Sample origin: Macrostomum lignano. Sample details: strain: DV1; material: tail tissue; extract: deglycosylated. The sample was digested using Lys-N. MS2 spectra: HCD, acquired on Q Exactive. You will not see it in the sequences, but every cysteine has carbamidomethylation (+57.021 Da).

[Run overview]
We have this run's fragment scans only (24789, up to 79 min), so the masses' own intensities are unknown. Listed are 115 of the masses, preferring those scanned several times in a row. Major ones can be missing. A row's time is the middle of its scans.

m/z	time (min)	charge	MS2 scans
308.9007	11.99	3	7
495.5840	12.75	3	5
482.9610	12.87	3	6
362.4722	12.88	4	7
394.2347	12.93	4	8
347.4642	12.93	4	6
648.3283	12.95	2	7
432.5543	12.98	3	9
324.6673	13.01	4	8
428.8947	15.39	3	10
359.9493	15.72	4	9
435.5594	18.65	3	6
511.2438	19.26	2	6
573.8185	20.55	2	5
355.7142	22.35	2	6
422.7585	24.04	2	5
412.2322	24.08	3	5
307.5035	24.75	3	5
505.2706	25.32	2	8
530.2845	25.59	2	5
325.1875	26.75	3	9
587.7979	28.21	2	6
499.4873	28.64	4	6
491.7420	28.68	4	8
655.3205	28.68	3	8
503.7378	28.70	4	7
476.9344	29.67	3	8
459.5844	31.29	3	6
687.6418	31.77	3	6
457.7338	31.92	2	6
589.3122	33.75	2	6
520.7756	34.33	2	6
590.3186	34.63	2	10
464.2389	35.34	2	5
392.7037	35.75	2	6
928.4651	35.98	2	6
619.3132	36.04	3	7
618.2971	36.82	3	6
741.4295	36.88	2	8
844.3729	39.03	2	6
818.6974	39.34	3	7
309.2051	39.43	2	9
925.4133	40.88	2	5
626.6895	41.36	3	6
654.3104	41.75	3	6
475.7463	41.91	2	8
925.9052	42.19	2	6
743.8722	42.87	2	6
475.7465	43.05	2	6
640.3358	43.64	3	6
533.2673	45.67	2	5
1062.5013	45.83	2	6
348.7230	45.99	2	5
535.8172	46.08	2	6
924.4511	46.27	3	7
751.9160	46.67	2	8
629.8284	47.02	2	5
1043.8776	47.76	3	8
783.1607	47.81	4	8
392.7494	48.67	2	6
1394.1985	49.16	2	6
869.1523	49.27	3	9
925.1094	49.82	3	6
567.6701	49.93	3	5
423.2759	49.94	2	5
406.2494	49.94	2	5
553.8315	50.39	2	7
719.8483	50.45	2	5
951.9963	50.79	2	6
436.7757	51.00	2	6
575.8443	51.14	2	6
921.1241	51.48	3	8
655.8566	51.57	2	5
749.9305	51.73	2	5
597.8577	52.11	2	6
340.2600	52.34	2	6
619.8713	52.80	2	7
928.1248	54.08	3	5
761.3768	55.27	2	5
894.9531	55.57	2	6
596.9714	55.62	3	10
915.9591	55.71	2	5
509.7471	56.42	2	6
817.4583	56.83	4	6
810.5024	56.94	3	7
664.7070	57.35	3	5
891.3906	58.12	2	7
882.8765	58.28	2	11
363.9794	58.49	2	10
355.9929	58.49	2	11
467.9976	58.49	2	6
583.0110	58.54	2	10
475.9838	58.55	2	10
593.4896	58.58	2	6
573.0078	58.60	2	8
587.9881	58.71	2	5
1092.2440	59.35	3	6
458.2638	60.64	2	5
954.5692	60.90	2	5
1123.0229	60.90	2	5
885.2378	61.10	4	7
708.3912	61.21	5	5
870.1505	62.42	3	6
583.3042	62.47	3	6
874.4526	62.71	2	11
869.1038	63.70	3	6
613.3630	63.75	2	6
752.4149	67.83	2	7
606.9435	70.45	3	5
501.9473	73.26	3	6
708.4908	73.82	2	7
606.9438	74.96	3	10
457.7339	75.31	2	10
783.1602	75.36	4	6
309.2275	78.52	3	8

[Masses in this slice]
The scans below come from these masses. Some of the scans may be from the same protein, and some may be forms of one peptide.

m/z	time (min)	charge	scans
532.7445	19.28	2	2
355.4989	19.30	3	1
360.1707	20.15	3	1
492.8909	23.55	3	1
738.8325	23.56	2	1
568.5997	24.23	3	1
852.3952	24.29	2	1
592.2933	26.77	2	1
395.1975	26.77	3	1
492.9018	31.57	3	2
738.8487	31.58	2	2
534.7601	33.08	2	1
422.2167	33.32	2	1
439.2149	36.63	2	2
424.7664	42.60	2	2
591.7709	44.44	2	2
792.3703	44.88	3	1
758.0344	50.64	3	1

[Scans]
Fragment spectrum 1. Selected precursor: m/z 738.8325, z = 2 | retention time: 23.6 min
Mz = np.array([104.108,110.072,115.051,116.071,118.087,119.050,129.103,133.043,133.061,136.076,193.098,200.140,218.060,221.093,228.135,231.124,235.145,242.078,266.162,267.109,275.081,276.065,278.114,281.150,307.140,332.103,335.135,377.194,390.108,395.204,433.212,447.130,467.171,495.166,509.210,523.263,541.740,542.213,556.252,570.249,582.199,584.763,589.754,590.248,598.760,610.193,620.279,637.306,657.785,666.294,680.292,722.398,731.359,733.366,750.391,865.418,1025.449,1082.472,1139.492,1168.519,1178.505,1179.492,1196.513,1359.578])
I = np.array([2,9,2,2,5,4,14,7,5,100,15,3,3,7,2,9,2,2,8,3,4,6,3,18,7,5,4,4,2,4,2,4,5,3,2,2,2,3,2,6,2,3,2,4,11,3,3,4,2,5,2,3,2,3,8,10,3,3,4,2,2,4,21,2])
Best match: KHEQNIDCGGGYV
Match confidence: 0.99
Explained peaks: 110.072 [imm. H] | 115.051 [int. GG] | 118.087 [y1] | 133.043 [imm. C(cam)] | 136.076 [imm. Y] | 193.098 [int. GY-CO] | 200.140 [int. NI-CO] | 218.060 [int. CG] | 221.093 [int. GY] | 228.135 [int. NI] | 266.162 [b2] | 267.109 [int. HE] | 275.081 [int. CGG] | 276.065 [int. DC] | 278.114 [int. GGY] | 281.150 [y2] | 332.103 [int. CGGG] | 335.135 [int. GGGY] | 377.194 [b3-H2O] | 390.108 [int. DCGG] | 395.204 [b3] | 433.212 [b7++] | 509.210 [int. HEQN] | 523.263 [b4] | 541.740 [b9++] | 570.249 [b10++] | 589.754 [b11-H2O++] | 590.248 [b11-NH3++] | 598.760 [b11++] | 620.279 [b5-NH3] | 637.306 [b5] | 680.292 [b12++] | 722.398 [a6] | 733.366 [b6-NH3] | 750.391 [b6] | 865.418 [b7] | 1025.449 [b8] | 1082.472 [b9] | 1139.492 [b10] | 1168.519 [a11] | 1178.505 [b11-H2O] | 1179.492 [b11-NH3] | 1196.513 [b11] | 1359.578 [b12]

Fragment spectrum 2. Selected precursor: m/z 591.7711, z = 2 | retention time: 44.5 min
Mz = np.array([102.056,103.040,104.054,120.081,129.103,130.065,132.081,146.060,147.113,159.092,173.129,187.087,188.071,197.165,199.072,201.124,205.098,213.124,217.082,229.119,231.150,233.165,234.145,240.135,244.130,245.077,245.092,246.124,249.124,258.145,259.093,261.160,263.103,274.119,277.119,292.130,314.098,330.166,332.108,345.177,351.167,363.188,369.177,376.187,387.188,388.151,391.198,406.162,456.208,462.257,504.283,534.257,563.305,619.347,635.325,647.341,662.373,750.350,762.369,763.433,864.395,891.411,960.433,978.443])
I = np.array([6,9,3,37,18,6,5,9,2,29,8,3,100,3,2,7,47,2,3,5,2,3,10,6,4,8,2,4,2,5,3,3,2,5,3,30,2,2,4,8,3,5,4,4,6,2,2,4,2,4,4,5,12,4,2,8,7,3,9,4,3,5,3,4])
Best match: KEEFLDESW
Match confidence: 0.99
Explained peaks: 102.056 [imm. E] | 120.081 [imm. F] | 159.092 [imm. W] | 187.087 [y1-H2O] | 205.098 [y1] | 240.135 [b2-H2O] | 258.145 [b2] | 274.119 [y2-H2O] | 292.130 [y2] | 314.098 [int. DES-H2O] | 332.108 [int. DES] | 369.177 [b3-H2O] | 376.187 [int. FLD] | 387.188 [b3] | 388.151 [int. EEF-H2O] | 406.162 [int. EEF] | 534.257 [b4] | 619.347 [a5] | 647.341 [b5] | 762.369 [b6] | 891.411 [b7] | 960.433 [b8-H2O] | 978.443 [b8]

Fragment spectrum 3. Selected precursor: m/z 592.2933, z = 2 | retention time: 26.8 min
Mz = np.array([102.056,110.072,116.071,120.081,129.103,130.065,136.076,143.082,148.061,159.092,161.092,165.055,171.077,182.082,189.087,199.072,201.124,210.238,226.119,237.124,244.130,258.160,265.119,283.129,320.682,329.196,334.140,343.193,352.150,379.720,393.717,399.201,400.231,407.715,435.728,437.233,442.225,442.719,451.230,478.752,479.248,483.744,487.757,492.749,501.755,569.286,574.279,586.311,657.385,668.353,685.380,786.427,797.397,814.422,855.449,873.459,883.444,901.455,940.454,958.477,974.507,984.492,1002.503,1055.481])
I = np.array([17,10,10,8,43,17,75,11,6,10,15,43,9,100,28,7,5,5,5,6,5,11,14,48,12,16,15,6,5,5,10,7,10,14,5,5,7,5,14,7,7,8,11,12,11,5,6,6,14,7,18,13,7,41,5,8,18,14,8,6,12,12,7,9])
Best match: KDRWVESTY
Match confidence: 0.99
Explained peaks: 102.056 [imm. E] | 136.076 [imm. Y] | 159.092 [imm. W] | 161.092 [int. ST-CO] | 171.077 [int. ST-H2O] | 182.082 [y1] | 189.087 [int. ST] | 226.119 [b2-H2O] | 244.130 [b2] | 265.119 [y2-H2O] | 283.129 [y2] | 343.193 [b5++] | 352.150 [y3-H2O] | 399.201 [b6-NH3++] | 400.231 [b3] | 407.715 [b6++] | 442.225 [b7-H2O++] | 442.719 [b7-NH3++] | 451.230 [b7++] | 492.749 [b8-H2O++] | 501.755 [b8++] | 569.286 [b4-NH3] | 586.311 [b4] | 657.385 [a5] | 668.353 [b5-NH3] | 685.380 [b5] | 786.427 [a6] | 797.397 [b6-NH3] | 814.422 [b6] | 873.459 [a7] | 883.444 [b7-H2O] | 901.455 [b7] | 940.454 [y7] | 974.507 [a8] | 984.492 [b8-H2O] | 1002.503 [b8] | 1055.481 [y8]

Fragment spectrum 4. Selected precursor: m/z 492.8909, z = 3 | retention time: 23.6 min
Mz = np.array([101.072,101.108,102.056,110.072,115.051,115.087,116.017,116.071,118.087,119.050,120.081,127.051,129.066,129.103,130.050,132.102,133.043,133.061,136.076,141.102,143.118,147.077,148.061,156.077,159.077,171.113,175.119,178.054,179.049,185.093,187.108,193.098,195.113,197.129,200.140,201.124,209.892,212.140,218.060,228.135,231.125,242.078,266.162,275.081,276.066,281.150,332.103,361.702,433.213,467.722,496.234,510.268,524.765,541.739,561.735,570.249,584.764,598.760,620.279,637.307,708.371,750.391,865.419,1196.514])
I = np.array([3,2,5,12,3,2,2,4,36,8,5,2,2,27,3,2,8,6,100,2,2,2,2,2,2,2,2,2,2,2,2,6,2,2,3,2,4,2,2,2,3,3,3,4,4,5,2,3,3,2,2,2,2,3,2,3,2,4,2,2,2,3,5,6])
Same neutral mass as scan 1, in a different charge state and at about the same time. Recurring here: scan 1's b7, b7++, b9++, b10++, b11, b11++, y1 and y2.
Best match: KHEQNIDCGGGYV
Match confidence: 0.99
Explained peaks: 101.072 [imm. Q] | 101.108 [a1] | 102.056 [imm. E] | 110.072 [imm. H] | 115.051 [int. GG] | 118.087 [y1] | 133.043 [imm. C(cam)] | 136.076 [imm. Y] | 200.140 [int. NI-CO] | 218.060 [int. CG] | 228.135 [int. NI] | 266.162 [b2] | 275.081 [int. CGG] | 276.066 [int. DC] | 281.150 [y2] | 332.103 [int. CGGG] | 433.213 [b7++] | 541.739 [b9++] | 561.735 [b10-NH3++] | 570.249 [b10++] | 598.760 [b11++] | 620.279 [b5-NH3] | 637.307 [b5] | 750.391 [b6] | 865.419 [b7] | 1196.514 [b11]

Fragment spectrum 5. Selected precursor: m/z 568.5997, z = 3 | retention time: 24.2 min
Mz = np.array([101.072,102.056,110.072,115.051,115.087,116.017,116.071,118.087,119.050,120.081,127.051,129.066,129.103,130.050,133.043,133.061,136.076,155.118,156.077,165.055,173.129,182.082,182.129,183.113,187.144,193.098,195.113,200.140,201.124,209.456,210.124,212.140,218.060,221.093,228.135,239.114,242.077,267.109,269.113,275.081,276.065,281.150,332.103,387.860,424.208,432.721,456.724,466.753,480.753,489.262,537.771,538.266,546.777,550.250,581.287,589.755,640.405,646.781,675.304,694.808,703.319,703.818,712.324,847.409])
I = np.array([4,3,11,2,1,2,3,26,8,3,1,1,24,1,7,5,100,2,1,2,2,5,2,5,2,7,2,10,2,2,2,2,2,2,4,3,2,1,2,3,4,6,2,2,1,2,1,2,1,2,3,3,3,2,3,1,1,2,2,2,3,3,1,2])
Compared with scan 4, this peptide measures about 227.13 Da heavier. Shared peaks include scan 4's y1 and y2. Moved by the same mass, divided by the ion's charge: that scan's b7++ to 546.777 (b9++ here), b11++ to 712.324 (b13++ here).
Best match: QVKHEQNIDCGGGYV
Match confidence: 0.90
Explained peaks: 101.072 [a1] | 102.056 [imm. E] | 110.072 [imm. H] | 115.051 [int. GG] | 118.087 [y1] | 133.043 [imm. C(cam)] | 136.076 [imm. Y] | 193.098 [int. GY-CO] | 200.140 [a2] | 210.124 [b2-H2O] | 218.060 [int. CG] | 221.093 [int. GY] | 228.135 [b2] | 239.114 [int. HE-CO] | 267.109 [int. HE] | 275.081 [int. CGG] | 276.065 [int. DC] | 281.150 [y2] | 332.103 [int. CGGG] | 424.208 [b7-NH3++] | 432.721 [b7++] | 480.753 [b8-NH3++] | 489.262 [b8++] | 537.771 [b9-H2O++] | 538.266 [b9-NH3++] | 546.777 [b9++] | 675.304 [b12-NH3++] | 703.319 [b13-H2O++] | 703.818 [b13-NH3++] | 712.324 [b13++] | 847.409 [b7-NH3]

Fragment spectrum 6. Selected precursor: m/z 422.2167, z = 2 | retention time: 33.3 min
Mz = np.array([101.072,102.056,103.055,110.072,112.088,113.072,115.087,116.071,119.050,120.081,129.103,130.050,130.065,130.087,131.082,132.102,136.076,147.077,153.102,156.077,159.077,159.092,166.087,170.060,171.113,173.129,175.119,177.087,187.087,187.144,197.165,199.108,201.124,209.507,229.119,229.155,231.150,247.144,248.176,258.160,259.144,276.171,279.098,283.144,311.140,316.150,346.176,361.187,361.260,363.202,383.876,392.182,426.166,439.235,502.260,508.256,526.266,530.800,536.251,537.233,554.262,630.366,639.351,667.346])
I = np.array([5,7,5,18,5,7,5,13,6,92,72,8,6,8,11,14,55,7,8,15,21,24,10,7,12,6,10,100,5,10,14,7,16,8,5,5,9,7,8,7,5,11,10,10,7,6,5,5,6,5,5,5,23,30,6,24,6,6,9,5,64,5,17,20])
Best match: KFYDISA
Match confidence: 0.70
Explained peaks: 120.081 [imm. F] | 136.076 [imm. Y] | 159.077 [y2-H2O] | 173.129 [int. IS-CO] | 177.087 [y2] | 201.124 [int. IS] | 229.119 [int. DI] | 248.176 [a2] | 258.160 [b2-H2O] | 259.144 [b2-NH3] | 276.171 [b2] | 279.098 [int. YD] | 283.144 [int. FY-CO] | 311.140 [int. FY] | 316.150 [int. DIS] | 392.182 [int. YDI] | 426.166 [int. FYD] | 439.235 [b3] | 526.266 [a4] | 536.251 [b4-H2O] | 537.233 [b4-NH3] | 554.262 [b4] | 639.351 [a5] | 667.346 [b5]

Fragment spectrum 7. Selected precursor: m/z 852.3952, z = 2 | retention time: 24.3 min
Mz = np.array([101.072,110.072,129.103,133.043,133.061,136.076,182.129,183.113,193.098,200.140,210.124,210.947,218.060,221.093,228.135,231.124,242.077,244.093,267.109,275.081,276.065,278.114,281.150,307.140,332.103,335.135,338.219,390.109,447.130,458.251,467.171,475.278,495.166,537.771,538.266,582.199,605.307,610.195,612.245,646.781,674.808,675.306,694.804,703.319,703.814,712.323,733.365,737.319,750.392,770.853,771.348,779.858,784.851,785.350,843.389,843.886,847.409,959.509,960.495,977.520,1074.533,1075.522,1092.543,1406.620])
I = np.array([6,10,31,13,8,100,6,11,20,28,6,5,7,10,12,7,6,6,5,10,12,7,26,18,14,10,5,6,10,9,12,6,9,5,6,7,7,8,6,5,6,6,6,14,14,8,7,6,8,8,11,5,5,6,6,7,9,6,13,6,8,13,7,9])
Same neutral mass as scan 5, at another charge and at about the same time. Recurring here: that scan's b2, b13++ and y2.
Best match: QVKHEQNIDCGGGYV
Match confidence: 0.90
Explained peaks: 101.072 [a1] | 110.072 [imm. H] | 133.043 [imm. C(cam)] | 136.076 [imm. Y] | 193.098 [int. GY-CO] | 200.140 [a2] | 210.124 [b2-H2O] | 218.060 [int. CG] | 221.093 [int. GY] | 228.135 [b2] | 267.109 [int. HE] | 275.081 [int. CGG] | 276.065 [int. DC] | 278.114 [int. GGY] | 281.150 [y2] | 332.103 [int. CGGG] | 335.135 [int. GGGY] | 338.219 [b3-H2O] | 390.109 [int. DCGG] | 475.278 [b4-H2O] | 537.771 [b9-H2O++] | 538.266 [b9-NH3++] | 605.307 [b5-NH3] | 612.245 [y6] | 674.808 [b12-H2O++] | 675.306 [b12-H2O++ iso1] | 703.319 [b13-H2O++] | 703.814 [b13-NH3++] | 712.323 [b13++] | 733.365 [b6-NH3] | 750.392 [b6] | 779.858 [y14-NH3++] | 784.851 [b14-H2O++] | 785.350 [b14-H2O++ iso1] | 843.389 [parent-H2O++] | 843.886 [parent-NH3++] | 847.409 [b7-NH3] | 959.509 [b8-H2O] | 960.495 [b8-NH3] | 977.520 [b8] | 1074.533 [b9-H2O] | 1075.522 [b9-NH3] | 1092.543 [b9] | 1406.620 [b13-NH3]

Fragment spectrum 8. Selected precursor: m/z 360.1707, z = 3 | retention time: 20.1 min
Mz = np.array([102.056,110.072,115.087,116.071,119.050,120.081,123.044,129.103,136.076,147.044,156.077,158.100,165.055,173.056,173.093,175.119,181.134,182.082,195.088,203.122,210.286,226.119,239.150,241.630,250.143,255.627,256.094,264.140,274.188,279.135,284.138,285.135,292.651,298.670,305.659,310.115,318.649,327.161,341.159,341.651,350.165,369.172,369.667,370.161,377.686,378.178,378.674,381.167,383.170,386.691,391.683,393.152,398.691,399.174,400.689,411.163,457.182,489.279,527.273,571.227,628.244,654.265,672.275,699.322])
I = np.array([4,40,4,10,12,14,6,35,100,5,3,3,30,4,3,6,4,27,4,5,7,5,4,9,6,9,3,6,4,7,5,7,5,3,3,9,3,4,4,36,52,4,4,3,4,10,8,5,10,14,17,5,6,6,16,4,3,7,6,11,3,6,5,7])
Best match: KNFHGDTPY
Match confidence: 0.99
Explained peaks: 110.072 [imm. H] | 120.081 [imm. F] | 136.076 [imm. Y] | 173.056 [int. GD] | 182.082 [y1] | 195.088 [int. HG] | 226.119 [b2-NH3] | 255.627 [b4-NH3++] | 264.140 [b4++] | 279.135 [y2] | 284.138 [b5-NH3++] | 285.135 [int. FH] | 292.651 [b5++] | 310.115 [int. HGD] | 341.159 [b6-H2O++] | 341.651 [b6-NH3++] | 350.165 [b6++] | 391.683 [b7-H2O++] | 400.689 [b7++] | 411.163 [int. HGDT] | 457.182 [int. FHGD] | 527.273 [b4] | 699.322 [b6]

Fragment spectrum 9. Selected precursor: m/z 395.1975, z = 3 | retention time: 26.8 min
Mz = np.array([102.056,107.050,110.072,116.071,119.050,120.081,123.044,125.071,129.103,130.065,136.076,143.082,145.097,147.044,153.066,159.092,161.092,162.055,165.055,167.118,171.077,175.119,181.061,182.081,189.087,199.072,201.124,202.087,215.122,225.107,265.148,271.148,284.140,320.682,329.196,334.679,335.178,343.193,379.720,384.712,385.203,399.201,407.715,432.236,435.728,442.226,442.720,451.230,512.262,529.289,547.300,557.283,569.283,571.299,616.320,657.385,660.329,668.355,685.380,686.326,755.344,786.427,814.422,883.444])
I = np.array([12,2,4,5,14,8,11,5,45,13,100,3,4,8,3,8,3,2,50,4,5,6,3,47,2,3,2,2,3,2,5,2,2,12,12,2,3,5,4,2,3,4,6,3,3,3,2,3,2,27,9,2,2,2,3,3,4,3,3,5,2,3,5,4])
Same neutral mass as scan 3, in a different charge state and at about the same time. Shared peaks include scan 3's b5, b5++, b6, b6++, b7++ and y1.
Best match: KDRWVESTY
Match confidence: 0.99
Explained peaks: 102.056 [imm. E] | 136.076 [imm. Y] | 159.092 [imm. W] | 182.081 [y1] | 334.679 [b5-NH3++] | 343.193 [b5++] | 399.201 [b6-NH3++] | 407.715 [b6++] | 442.226 [b7-H2O++] | 442.720 [b7-NH3++] | 451.230 [b7++] | 557.283 [int. DRWV] | 569.283 [b4-NH3] | 571.299 [int. RWVE] | 657.385 [a5] | 668.355 [b5-NH3] | 685.380 [b5] | 786.427 [a6] | 814.422 [b6] | 883.444 [b7-H2O]

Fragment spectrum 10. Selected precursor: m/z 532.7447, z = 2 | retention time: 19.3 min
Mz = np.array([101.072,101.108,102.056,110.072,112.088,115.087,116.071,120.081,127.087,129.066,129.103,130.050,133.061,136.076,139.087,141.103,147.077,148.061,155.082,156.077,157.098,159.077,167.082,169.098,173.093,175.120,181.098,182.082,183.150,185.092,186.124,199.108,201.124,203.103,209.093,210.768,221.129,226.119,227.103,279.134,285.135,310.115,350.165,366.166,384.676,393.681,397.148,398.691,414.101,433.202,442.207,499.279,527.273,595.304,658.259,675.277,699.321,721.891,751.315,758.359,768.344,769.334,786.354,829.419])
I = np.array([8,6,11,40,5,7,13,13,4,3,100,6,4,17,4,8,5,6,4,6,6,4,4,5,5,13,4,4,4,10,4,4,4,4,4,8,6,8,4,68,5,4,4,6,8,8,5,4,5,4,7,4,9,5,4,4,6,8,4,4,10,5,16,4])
Best match: KNFHGDSPY
Match confidence: 0.99
Explained peaks: 101.108 [a1] | 110.072 [imm. H] | 120.081 [imm. F] | 136.076 [imm. Y] | 157.098 [int. SP-CO] | 167.082 [int. SP-H2O] | 182.082 [y1] | 185.092 [int. SP] | 226.119 [b2-NH3] | 279.134 [y2] | 285.135 [int. FH] | 310.115 [int. HGD] | 350.165 [b6++] | 366.166 [y3] | 384.676 [b7-H2O++] | 393.681 [b7++] | 397.148 [int. HGDS] | 433.202 [b8-H2O++] | 442.207 [b8++] | 499.279 [a4] | 527.273 [b4] | 675.277 [y6] | 699.321 [b6] | 758.359 [a7] | 768.344 [b7-H2O] | 769.334 [b7-NH3] | 786.354 [b7]

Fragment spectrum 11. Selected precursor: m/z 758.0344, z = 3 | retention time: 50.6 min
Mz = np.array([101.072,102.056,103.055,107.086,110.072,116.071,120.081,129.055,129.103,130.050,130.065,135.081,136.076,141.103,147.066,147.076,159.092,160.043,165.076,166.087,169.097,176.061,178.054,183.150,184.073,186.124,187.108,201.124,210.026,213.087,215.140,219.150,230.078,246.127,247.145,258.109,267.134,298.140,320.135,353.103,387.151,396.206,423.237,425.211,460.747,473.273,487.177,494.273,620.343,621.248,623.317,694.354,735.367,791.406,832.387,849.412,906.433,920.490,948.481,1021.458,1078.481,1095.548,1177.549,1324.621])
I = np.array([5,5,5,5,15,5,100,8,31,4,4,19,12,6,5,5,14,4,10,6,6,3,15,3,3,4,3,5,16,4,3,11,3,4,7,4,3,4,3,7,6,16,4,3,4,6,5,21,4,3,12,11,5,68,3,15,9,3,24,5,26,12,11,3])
Best match: KSGSIFDNVFVGDDPAEARTF
Match confidence: 0.99
Explained peaks: 102.056 [imm. E] | 120.081 [imm. F] | 141.103 [int. PA-CO] | 166.087 [y1] | 169.097 [int. PA] | 201.124 [int. SI] | 213.087 [int. DP] | 219.150 [int. VF-CO] | 230.078 [int. DN] | 247.145 [int. VF] | 267.134 [y2] | 298.140 [int. PAE] | 387.151 [int. VGDD] | 396.206 [y7++] | 423.237 [y3] | 425.211 [b8++] | 473.273 [b5] | 494.273 [y4] | 620.343 [b6] | 623.317 [y5] | 694.354 [y6] | 735.367 [b7] | 791.406 [y7] | 832.387 [b8-NH3] | 849.412 [b8] | 906.433 [y8] | 920.490 [a9] | 948.481 [b9] | 1021.458 [y9] | 1078.481 [y10] | 1095.548 [b10] | 1177.549 [y11] | 1324.621 [y12]

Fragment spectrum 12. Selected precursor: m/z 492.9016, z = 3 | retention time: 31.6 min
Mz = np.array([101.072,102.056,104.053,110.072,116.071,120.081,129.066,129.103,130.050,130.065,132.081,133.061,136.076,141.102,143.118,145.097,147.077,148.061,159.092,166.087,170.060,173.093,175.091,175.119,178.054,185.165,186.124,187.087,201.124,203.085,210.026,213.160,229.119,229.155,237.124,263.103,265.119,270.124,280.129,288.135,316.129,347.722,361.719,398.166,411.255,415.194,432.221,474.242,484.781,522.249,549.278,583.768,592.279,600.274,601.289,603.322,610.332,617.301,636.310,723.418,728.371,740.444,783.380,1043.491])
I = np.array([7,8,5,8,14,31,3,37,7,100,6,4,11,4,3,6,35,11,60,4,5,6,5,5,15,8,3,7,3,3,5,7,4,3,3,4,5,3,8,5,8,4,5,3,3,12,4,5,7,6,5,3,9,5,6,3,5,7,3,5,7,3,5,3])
Best match: KGNDQGKWEWTAG
Match confidence: 0.99
Explained peaks: 101.072 [imm. Q] | 102.056 [imm. E] | 129.066 [y2-H2O] | 147.077 [y2] | 159.092 [imm. W] | 186.124 [b2] | 398.166 [b4-NH3] | 415.194 [b4] | 522.249 [b9++] | 600.274 [b6] | 728.371 [b7] | 1043.491 [b9]

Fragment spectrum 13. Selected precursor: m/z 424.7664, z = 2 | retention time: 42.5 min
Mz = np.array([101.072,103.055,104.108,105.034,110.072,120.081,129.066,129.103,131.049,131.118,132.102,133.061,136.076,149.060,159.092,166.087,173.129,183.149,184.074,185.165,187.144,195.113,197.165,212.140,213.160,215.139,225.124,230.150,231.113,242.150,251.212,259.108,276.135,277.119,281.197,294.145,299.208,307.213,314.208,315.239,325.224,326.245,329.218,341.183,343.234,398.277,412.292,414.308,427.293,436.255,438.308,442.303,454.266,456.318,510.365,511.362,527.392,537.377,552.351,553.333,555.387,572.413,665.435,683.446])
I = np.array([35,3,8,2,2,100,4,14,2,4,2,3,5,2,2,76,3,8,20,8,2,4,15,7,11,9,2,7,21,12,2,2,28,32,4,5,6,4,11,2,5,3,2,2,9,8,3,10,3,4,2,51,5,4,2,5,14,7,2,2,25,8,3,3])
Best match: KTLVIQF
Match confidence: 0.99
Explained peaks: 101.072 [imm. Q] | 120.081 [imm. F] | 166.087 [y1] | 185.165 [int. LV-CO] | 187.144 [int. TL-CO] | 212.140 [b2-H2O] | 213.160 [int. LV] | 215.139 [int. TL] | 230.150 [b2] | 242.150 [int. IQ] | 276.135 [y2-H2O] | 277.119 [y2-NH3] | 294.145 [y2] | 314.208 [int. TLV] | 315.239 [a3] | 325.224 [b3-H2O] | 326.245 [int. LVI] | 343.234 [b3] | 414.308 [a4] | 427.293 [int. TLVI] | 442.303 [b4] | 527.392 [a5] | 537.377 [b5-H2O] | 555.387 [b5] | 665.435 [b6-H2O] | 683.446 [b6]

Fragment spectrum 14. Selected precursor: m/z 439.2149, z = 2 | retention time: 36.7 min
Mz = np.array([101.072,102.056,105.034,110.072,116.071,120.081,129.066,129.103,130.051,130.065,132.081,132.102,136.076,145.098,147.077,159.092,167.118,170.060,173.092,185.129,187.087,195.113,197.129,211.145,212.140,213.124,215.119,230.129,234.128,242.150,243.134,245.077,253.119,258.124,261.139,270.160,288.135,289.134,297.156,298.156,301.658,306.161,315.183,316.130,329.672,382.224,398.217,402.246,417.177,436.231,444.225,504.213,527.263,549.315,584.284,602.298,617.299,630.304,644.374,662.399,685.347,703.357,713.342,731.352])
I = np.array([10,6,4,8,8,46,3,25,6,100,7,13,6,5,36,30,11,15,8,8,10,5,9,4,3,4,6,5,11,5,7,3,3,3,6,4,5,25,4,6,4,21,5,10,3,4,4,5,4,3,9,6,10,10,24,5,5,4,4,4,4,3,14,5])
Best match: KWEWTAG
Match confidence: 0.55
Explained peaks: 102.056 [imm. E] | 129.066 [y2-H2O] | 147.077 [y2] | 159.092 [imm. W] | 298.156 [b2-NH3] | 315.183 [b2] | 444.225 [b3] | 630.304 [b4] | 703.357 [a5] | 713.342 [b5-H2O] | 731.352 [b5]

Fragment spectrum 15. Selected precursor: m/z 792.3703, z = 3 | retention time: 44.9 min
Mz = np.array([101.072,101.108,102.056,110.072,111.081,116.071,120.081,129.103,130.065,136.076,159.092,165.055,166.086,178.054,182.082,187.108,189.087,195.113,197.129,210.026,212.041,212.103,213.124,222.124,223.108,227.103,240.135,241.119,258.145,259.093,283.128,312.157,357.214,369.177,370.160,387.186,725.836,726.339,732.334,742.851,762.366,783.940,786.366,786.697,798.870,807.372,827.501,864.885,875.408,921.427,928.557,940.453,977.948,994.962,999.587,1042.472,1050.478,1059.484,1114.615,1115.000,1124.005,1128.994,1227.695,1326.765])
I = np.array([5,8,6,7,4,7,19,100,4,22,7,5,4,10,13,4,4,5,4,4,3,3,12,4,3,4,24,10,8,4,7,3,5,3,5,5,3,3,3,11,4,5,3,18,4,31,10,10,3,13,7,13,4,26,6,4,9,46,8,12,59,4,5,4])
Relative to scan 2, this peptide measures about 1192.56 Da heavier. The peaks in common include scan 2's b2, b3 and b6.
Best match: KEEFLDESWRDRWVESTY
Match confidence: 0.99
Explained peaks: 101.108 [a1] | 102.056 [imm. E] | 120.081 [imm. F] | 136.076 [imm. Y] | 159.092 [imm. W] | 182.082 [y1] | 189.087 [int. ST] | 240.135 [b2-H2O] | 241.119 [b2-NH3] | 258.145 [b2] | 259.093 [int. EE] | 283.128 [y2] | 369.177 [b3-H2O] | 370.160 [y3] | 387.186 [b3] | 742.851 [y11++] | 762.366 [b6] | 786.366 [parent-H2O+++] | 786.697 [parent-NH3+++] | 807.372 [y12++] | 864.885 [y13++] | 921.427 [y14++] | 940.453 [y7] | 994.962 [y15++] | 1050.478 [y16-H2O++] | 1059.484 [y16++] | 1115.000 [y17-H2O++] | 1124.005 [y17++]

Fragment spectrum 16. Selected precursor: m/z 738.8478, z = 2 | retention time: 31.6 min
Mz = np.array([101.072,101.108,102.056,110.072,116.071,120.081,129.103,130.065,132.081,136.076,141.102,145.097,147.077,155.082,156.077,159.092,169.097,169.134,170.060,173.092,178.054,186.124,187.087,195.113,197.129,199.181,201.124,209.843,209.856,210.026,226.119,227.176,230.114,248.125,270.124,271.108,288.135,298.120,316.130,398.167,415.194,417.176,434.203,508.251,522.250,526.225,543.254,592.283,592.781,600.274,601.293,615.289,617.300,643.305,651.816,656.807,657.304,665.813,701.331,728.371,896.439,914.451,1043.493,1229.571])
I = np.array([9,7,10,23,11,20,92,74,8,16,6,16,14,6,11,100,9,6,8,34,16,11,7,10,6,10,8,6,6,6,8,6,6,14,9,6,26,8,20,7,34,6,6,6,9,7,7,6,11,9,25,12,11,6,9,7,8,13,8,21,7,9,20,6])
Same neutral mass as scan 12, in a different charge state and at about the same time. Shared peaks include scan 12's b2, b4, b6, b7, b9, b9++ and y2.
Best match: KGNDQGKWEWTAG
Match confidence: 0.99
Explained peaks: 101.072 [imm. Q] | 101.108 [a1] | 102.056 [imm. E] | 147.077 [y2] | 159.092 [imm. W] | 169.097 [b2-NH3] | 186.124 [b2] | 230.114 [y3-H2O] | 248.125 [y3] | 398.167 [b4-NH3] | 415.194 [b4] | 417.176 [int. EWT] | 434.203 [y4] | 522.250 [b9++] | 526.225 [b5-NH3] | 543.254 [b5] | 600.274 [b6] | 615.289 [b10++] | 656.807 [b11-H2O++] | 657.304 [b11-NH3++] | 665.813 [b11++] | 701.331 [b12++] | 728.371 [b7] | 896.439 [b8-H2O] | 914.451 [b8] | 1043.493 [b9] | 1229.571 [b10]

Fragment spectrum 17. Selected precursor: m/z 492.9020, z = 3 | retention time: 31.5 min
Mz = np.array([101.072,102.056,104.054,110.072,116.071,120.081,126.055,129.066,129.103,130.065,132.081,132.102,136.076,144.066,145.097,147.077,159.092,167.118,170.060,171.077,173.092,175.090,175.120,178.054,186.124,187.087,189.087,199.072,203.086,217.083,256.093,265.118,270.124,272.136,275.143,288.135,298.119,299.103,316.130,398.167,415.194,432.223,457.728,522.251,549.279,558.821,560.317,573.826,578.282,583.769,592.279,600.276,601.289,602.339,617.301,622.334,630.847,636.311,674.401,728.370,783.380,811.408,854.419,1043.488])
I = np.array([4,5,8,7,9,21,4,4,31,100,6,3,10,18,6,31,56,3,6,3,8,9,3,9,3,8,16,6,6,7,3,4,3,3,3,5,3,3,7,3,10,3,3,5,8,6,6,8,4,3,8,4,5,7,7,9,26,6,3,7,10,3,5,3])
Same precursor as scan 12 and at about the same time. The peaks in common include scan 12's b2, b4, b6, b7, b9, b9++ and y2.
Best match: KGNDQGKWEWTAG
Match confidence: 0.99
Explained peaks: 101.072 [imm. Q] | 102.056 [imm. E] | 129.066 [y2-H2O] | 147.077 [y2] | 159.092 [imm. W] | 186.124 [b2] | 398.167 [b4-NH3] | 415.194 [b4] | 457.728 [b8++] | 522.251 [b9++] | 600.276 [b6] | 728.370 [b7] | 1043.488 [b9]

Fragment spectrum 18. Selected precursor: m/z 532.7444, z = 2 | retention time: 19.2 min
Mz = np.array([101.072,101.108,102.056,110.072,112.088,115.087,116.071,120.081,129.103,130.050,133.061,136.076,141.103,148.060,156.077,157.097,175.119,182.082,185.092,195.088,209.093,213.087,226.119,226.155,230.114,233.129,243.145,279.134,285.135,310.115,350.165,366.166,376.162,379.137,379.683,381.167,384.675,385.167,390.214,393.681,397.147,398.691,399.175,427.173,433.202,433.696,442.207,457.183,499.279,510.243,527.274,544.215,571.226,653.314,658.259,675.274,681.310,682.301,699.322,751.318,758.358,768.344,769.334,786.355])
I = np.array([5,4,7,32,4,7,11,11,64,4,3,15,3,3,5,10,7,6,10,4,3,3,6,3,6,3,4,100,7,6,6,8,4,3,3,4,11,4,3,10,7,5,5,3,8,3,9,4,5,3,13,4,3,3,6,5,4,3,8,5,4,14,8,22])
Same precursor as scan 10 and at about the same time. Recurring here: that scan's b6++, b7, b7++, b8++, y1, y2, y3 and y6.
Best match: KNFHGDSPY
Match confidence: 0.99
Explained peaks: 101.108 [a1] | 110.072 [imm. H] | 120.081 [imm. F] | 136.076 [imm. Y] | 157.097 [int. SP-CO] | 182.082 [y1] | 185.092 [int. SP] | 195.088 [int. HG] | 226.119 [b2-NH3] | 243.145 [b2] | 279.134 [y2] | 285.135 [int. FH] | 310.115 [int. HGD] | 350.165 [b6++] | 366.166 [y3] | 384.675 [b7-H2O++] | 385.167 [b7-NH3++] | 390.214 [b3] | 393.681 [b7++] | 397.147 [int. HGDS] | 399.175 [int. NFH] | 433.202 [b8-H2O++] | 433.696 [b8-NH3++] | 442.207 [b8++] | 457.183 [int. FHGD] | 499.279 [a4] | 510.243 [b4-NH3] | 527.274 [b4] | 675.274 [y6] | 681.310 [b6-H2O] | 682.301 [b6-NH3] | 699.322 [b6] | 758.358 [a7] | 768.344 [b7-H2O] | 769.334 [b7-NH3] | 786.355 [b7]

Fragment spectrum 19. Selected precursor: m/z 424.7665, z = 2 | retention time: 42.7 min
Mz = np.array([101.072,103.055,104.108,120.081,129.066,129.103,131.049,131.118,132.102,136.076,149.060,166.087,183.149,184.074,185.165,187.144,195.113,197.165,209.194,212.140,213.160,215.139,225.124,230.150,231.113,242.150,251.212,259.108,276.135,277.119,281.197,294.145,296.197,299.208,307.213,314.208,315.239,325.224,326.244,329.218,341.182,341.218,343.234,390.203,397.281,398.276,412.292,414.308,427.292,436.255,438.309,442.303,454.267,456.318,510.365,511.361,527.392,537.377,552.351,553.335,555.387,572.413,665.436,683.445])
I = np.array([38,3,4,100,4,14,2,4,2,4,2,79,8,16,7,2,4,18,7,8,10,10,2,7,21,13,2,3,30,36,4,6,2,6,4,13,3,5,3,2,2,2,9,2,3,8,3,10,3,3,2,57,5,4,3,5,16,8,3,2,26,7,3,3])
The same precursor as scan 13 and at about the same time. Recurring here: that scan's b2, b3, b4, b5, b6, y1 and y2.
Best match: KTLVIQF
Match confidence: 0.99
Explained peaks: 101.072 [imm. Q] | 120.081 [imm. F] | 166.087 [y1] | 185.165 [int. LV-CO] | 187.144 [int. TL-CO] | 212.140 [b2-H2O] | 213.160 [int. LV] | 215.139 [int. TL] | 230.150 [b2] | 242.150 [int. IQ] | 276.135 [y2-H2O] | 277.119 [y2-NH3] | 294.145 [y2] | 296.197 [int. TLV-H2O] | 314.208 [int. TLV] | 315.239 [a3] | 325.224 [b3-H2O] | 326.244 [int. LVI] | 341.218 [int. VIQ] | 343.234 [b3] | 390.203 [y3-NH3] | 414.308 [a4] | 427.292 [int. TLVI] | 442.303 [b4] | 527.392 [a5] | 537.377 [b5-H2O] | 555.387 [b5] | 665.436 [b6-H2O] | 683.445 [b6]

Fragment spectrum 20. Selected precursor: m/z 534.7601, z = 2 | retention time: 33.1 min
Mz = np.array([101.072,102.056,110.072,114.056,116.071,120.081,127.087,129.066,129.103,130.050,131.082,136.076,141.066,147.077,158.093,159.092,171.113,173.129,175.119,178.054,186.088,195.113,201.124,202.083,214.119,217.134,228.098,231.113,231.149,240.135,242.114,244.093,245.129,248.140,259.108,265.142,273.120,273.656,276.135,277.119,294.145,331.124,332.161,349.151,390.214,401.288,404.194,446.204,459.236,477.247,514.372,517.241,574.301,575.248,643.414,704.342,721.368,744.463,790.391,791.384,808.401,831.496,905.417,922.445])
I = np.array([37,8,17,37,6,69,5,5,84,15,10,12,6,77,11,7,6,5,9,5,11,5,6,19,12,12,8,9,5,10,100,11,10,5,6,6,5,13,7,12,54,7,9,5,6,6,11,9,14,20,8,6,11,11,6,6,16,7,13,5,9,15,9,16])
Best match: KFNSPFSNAG
Match confidence: 0.99
Explained peaks: 120.081 [imm. F] | 129.066 [y2-H2O] | 147.077 [y2] | 244.093 [y3-NH3] | 273.120 [int. SNA] | 331.124 [y4-NH3] | 332.161 [int. SPF] | 349.151 [int. FNS] | 390.214 [b3] | 446.204 [int. FNSP] | 459.236 [b4-H2O] | 477.247 [b4] | 517.241 [int. PFSNA] | 574.301 [b5] | 575.248 [y6-NH3] | 704.342 [b6-NH3] | 721.368 [b6] | 790.391 [b7-H2O] | 808.401 [b7] | 905.417 [b8-NH3] | 922.445 [b8]

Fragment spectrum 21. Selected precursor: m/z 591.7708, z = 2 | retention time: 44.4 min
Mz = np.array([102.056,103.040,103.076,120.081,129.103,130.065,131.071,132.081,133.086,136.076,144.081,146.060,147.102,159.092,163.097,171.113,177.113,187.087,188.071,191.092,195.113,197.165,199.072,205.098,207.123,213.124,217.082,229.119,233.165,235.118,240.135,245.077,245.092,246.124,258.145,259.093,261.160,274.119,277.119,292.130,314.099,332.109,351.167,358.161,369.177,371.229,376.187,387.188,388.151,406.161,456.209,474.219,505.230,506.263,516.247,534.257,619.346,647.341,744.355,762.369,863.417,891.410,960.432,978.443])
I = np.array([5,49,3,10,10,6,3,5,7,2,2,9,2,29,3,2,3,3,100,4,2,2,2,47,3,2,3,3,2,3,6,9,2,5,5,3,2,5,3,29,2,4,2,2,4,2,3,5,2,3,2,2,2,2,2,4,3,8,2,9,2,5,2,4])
The same precursor as scan 2 and at about the same time. Recurring here: that scan's b3, b4, b5, b6, b7, b8, y1 and y2.
Best match: KEEFLDESW
Match confidence: 0.99
Explained peaks: 102.056 [imm. E] | 120.081 [imm. F] | 159.092 [imm. W] | 187.087 [y1-H2O] | 205.098 [y1] | 240.135 [b2-H2O] | 258.145 [b2] | 274.119 [y2-H2O] | 292.130 [y2] | 314.099 [int. DES-H2O] | 332.109 [int. DES] | 358.161 [int. LDE] | 369.177 [b3-H2O] | 376.187 [int. FLD] | 387.188 [b3] | 388.151 [int. EEF-H2O] | 406.161 [int. EEF] | 505.230 [int. EFLD] | 506.263 [a4] | 516.247 [b4-H2O] | 534.257 [b4] | 619.346 [a5] | 647.341 [b5] | 744.355 [b6-H2O] | 762.369 [b6] | 863.417 [a7] | 891.410 [b7] | 960.432 [b8-H2O] | 978.443 [b8]

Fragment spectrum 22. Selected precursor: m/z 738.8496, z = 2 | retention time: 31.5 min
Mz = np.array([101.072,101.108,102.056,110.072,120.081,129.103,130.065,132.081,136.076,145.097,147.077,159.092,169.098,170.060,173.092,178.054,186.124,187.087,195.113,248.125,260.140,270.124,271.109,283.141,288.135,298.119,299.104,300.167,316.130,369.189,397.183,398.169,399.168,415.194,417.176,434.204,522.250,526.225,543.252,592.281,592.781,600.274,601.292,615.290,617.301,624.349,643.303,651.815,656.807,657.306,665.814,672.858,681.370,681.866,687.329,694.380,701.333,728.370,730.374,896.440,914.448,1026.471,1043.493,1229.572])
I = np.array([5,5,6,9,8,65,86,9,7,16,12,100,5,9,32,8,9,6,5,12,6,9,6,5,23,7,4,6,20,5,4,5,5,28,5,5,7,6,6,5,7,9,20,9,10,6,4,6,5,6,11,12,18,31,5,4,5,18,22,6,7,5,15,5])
The same neutral mass as scan 17, in a different charge state and at about the same time. Recurring here: that scan's b2, b4, b6, b7, b9, b9++ and y2.
Best match: KGNDQGKWEWTAG
Match confidence: 0.99
Explained peaks: 101.072 [imm. Q] | 101.108 [a1] | 102.056 [imm. E] | 147.077 [y2] | 159.092 [imm. W] | 169.098 [b2-NH3] | 186.124 [b2] | 248.125 [y3] | 283.141 [b3-NH3] | 300.167 [b3] | 397.183 [b4-H2O] | 398.169 [b4-NH3] | 399.168 [int. EWT-H2O] | 415.194 [b4] | 417.176 [int. EWT] | 434.204 [y4] | 522.250 [b9++] | 526.225 [b5-NH3] | 543.252 [b5] | 600.274 [b6] | 615.290 [b10++] | 656.807 [b11-H2O++] | 657.306 [b11-NH3++] | 665.814 [b11++] | 701.333 [b12++] | 728.370 [b7] | 896.440 [b8-H2O] | 914.448 [b8] | 1026.471 [b9-NH3] | 1043.493 [b9] | 1229.572 [b10]

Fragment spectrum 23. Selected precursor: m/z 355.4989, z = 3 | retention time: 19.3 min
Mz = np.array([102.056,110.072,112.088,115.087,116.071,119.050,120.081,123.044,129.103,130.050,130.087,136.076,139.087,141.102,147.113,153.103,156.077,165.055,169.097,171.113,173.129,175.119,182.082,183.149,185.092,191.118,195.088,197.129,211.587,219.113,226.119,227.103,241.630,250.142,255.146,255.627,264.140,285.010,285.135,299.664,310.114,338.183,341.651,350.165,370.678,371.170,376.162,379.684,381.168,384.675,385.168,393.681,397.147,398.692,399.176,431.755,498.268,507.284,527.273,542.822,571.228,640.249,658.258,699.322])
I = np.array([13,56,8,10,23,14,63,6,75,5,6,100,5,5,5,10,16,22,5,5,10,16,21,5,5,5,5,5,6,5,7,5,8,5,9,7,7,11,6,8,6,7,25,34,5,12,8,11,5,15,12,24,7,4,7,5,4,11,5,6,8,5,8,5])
Same neutral mass as scan 10, at another charge and at about the same time. The peaks in common include scan 10's b4, b6, b6++, b7++ and y1.
Best match: KNFHGDSPY
Match confidence: 0.99
Explained peaks: 110.072 [imm. H] | 120.081 [imm. F] | 136.076 [imm. Y] | 182.082 [y1] | 185.092 [int. SP] | 195.088 [int. HG] | 226.119 [b2-NH3] | 255.627 [b4-NH3++] | 264.140 [b4++] | 285.135 [int. FH] | 310.114 [int. HGD] | 341.651 [b6-NH3++] | 350.165 [b6++] | 384.675 [b7-H2O++] | 385.168 [b7-NH3++] | 393.681 [b7++] | 397.147 [int. HGDS] | 399.176 [int. NFH] | 527.273 [b4] | 699.322 [b6]

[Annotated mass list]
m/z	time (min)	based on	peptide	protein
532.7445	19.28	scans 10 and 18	KNFHGDSPY	a variant or close relative of Calreticulin (A0A267FN87)
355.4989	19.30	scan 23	KNFHGDSPY	a variant or close relative of Calreticulin (A0A267FN87)
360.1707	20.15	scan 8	KNFHGDTPY	Calreticulin (A0A267FN87)
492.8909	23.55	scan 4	KHEQNIDCGGGYV	Calreticulin (A0A267FN87)
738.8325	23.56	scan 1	KHEQNIDCGGGYV	Calreticulin (A0A267FN87)
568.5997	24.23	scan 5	QVKHEQNIDCGGGYV	Calreticulin (A0A267FN87)
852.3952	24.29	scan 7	QVKHEQNIDCGGGYV	Calreticulin (A0A267FN87)
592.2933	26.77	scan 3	KDRWVESTY	Calreticulin (A0A267FN87)
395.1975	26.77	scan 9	KDRWVESTY	Calreticulin (A0A267FN87)
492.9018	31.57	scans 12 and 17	KGNDQGKWEWTAG	Calreticulin (A0A267FN87)
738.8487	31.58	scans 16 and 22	KGNDQGKWEWTAG	Calreticulin (A0A267FN87)
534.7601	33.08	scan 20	KFNSPFSNAG	Calreticulin (A0A267FN87)
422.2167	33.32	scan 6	KFYDISA (uncertain)	a variant or close relative of Calreticulin (A0A267FN87), if the peptide is right
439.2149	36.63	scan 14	KWEWTAG (uncertain)	Calreticulin (A0A267FN87), if the peptide is right
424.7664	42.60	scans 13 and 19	KTLVIQF	Calreticulin (A0A267FN87)
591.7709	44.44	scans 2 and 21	KEEFLDESW	Calreticulin (A0A267FN87)
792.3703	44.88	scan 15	KEEFLDESWRDRWVESTY	a variant or close relative of Calreticulin (A0A267FN87)
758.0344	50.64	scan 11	KSGSIFDNVFVGDDPAEARTF	a variant or close relative of Calreticulin (A0A267FN87)

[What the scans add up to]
- Scans 1, 2, 3, 4, 5, 7, 8, 9, 10, 11, 12, 13, 15, 16, 17, 18, 19, 20, 21, 22 and 23: 11 peptides of Calreticulin (BOX15_Mlig004264g3, A0A267FN87) or of its close relatives. Scans 6 and 14 may belong here too.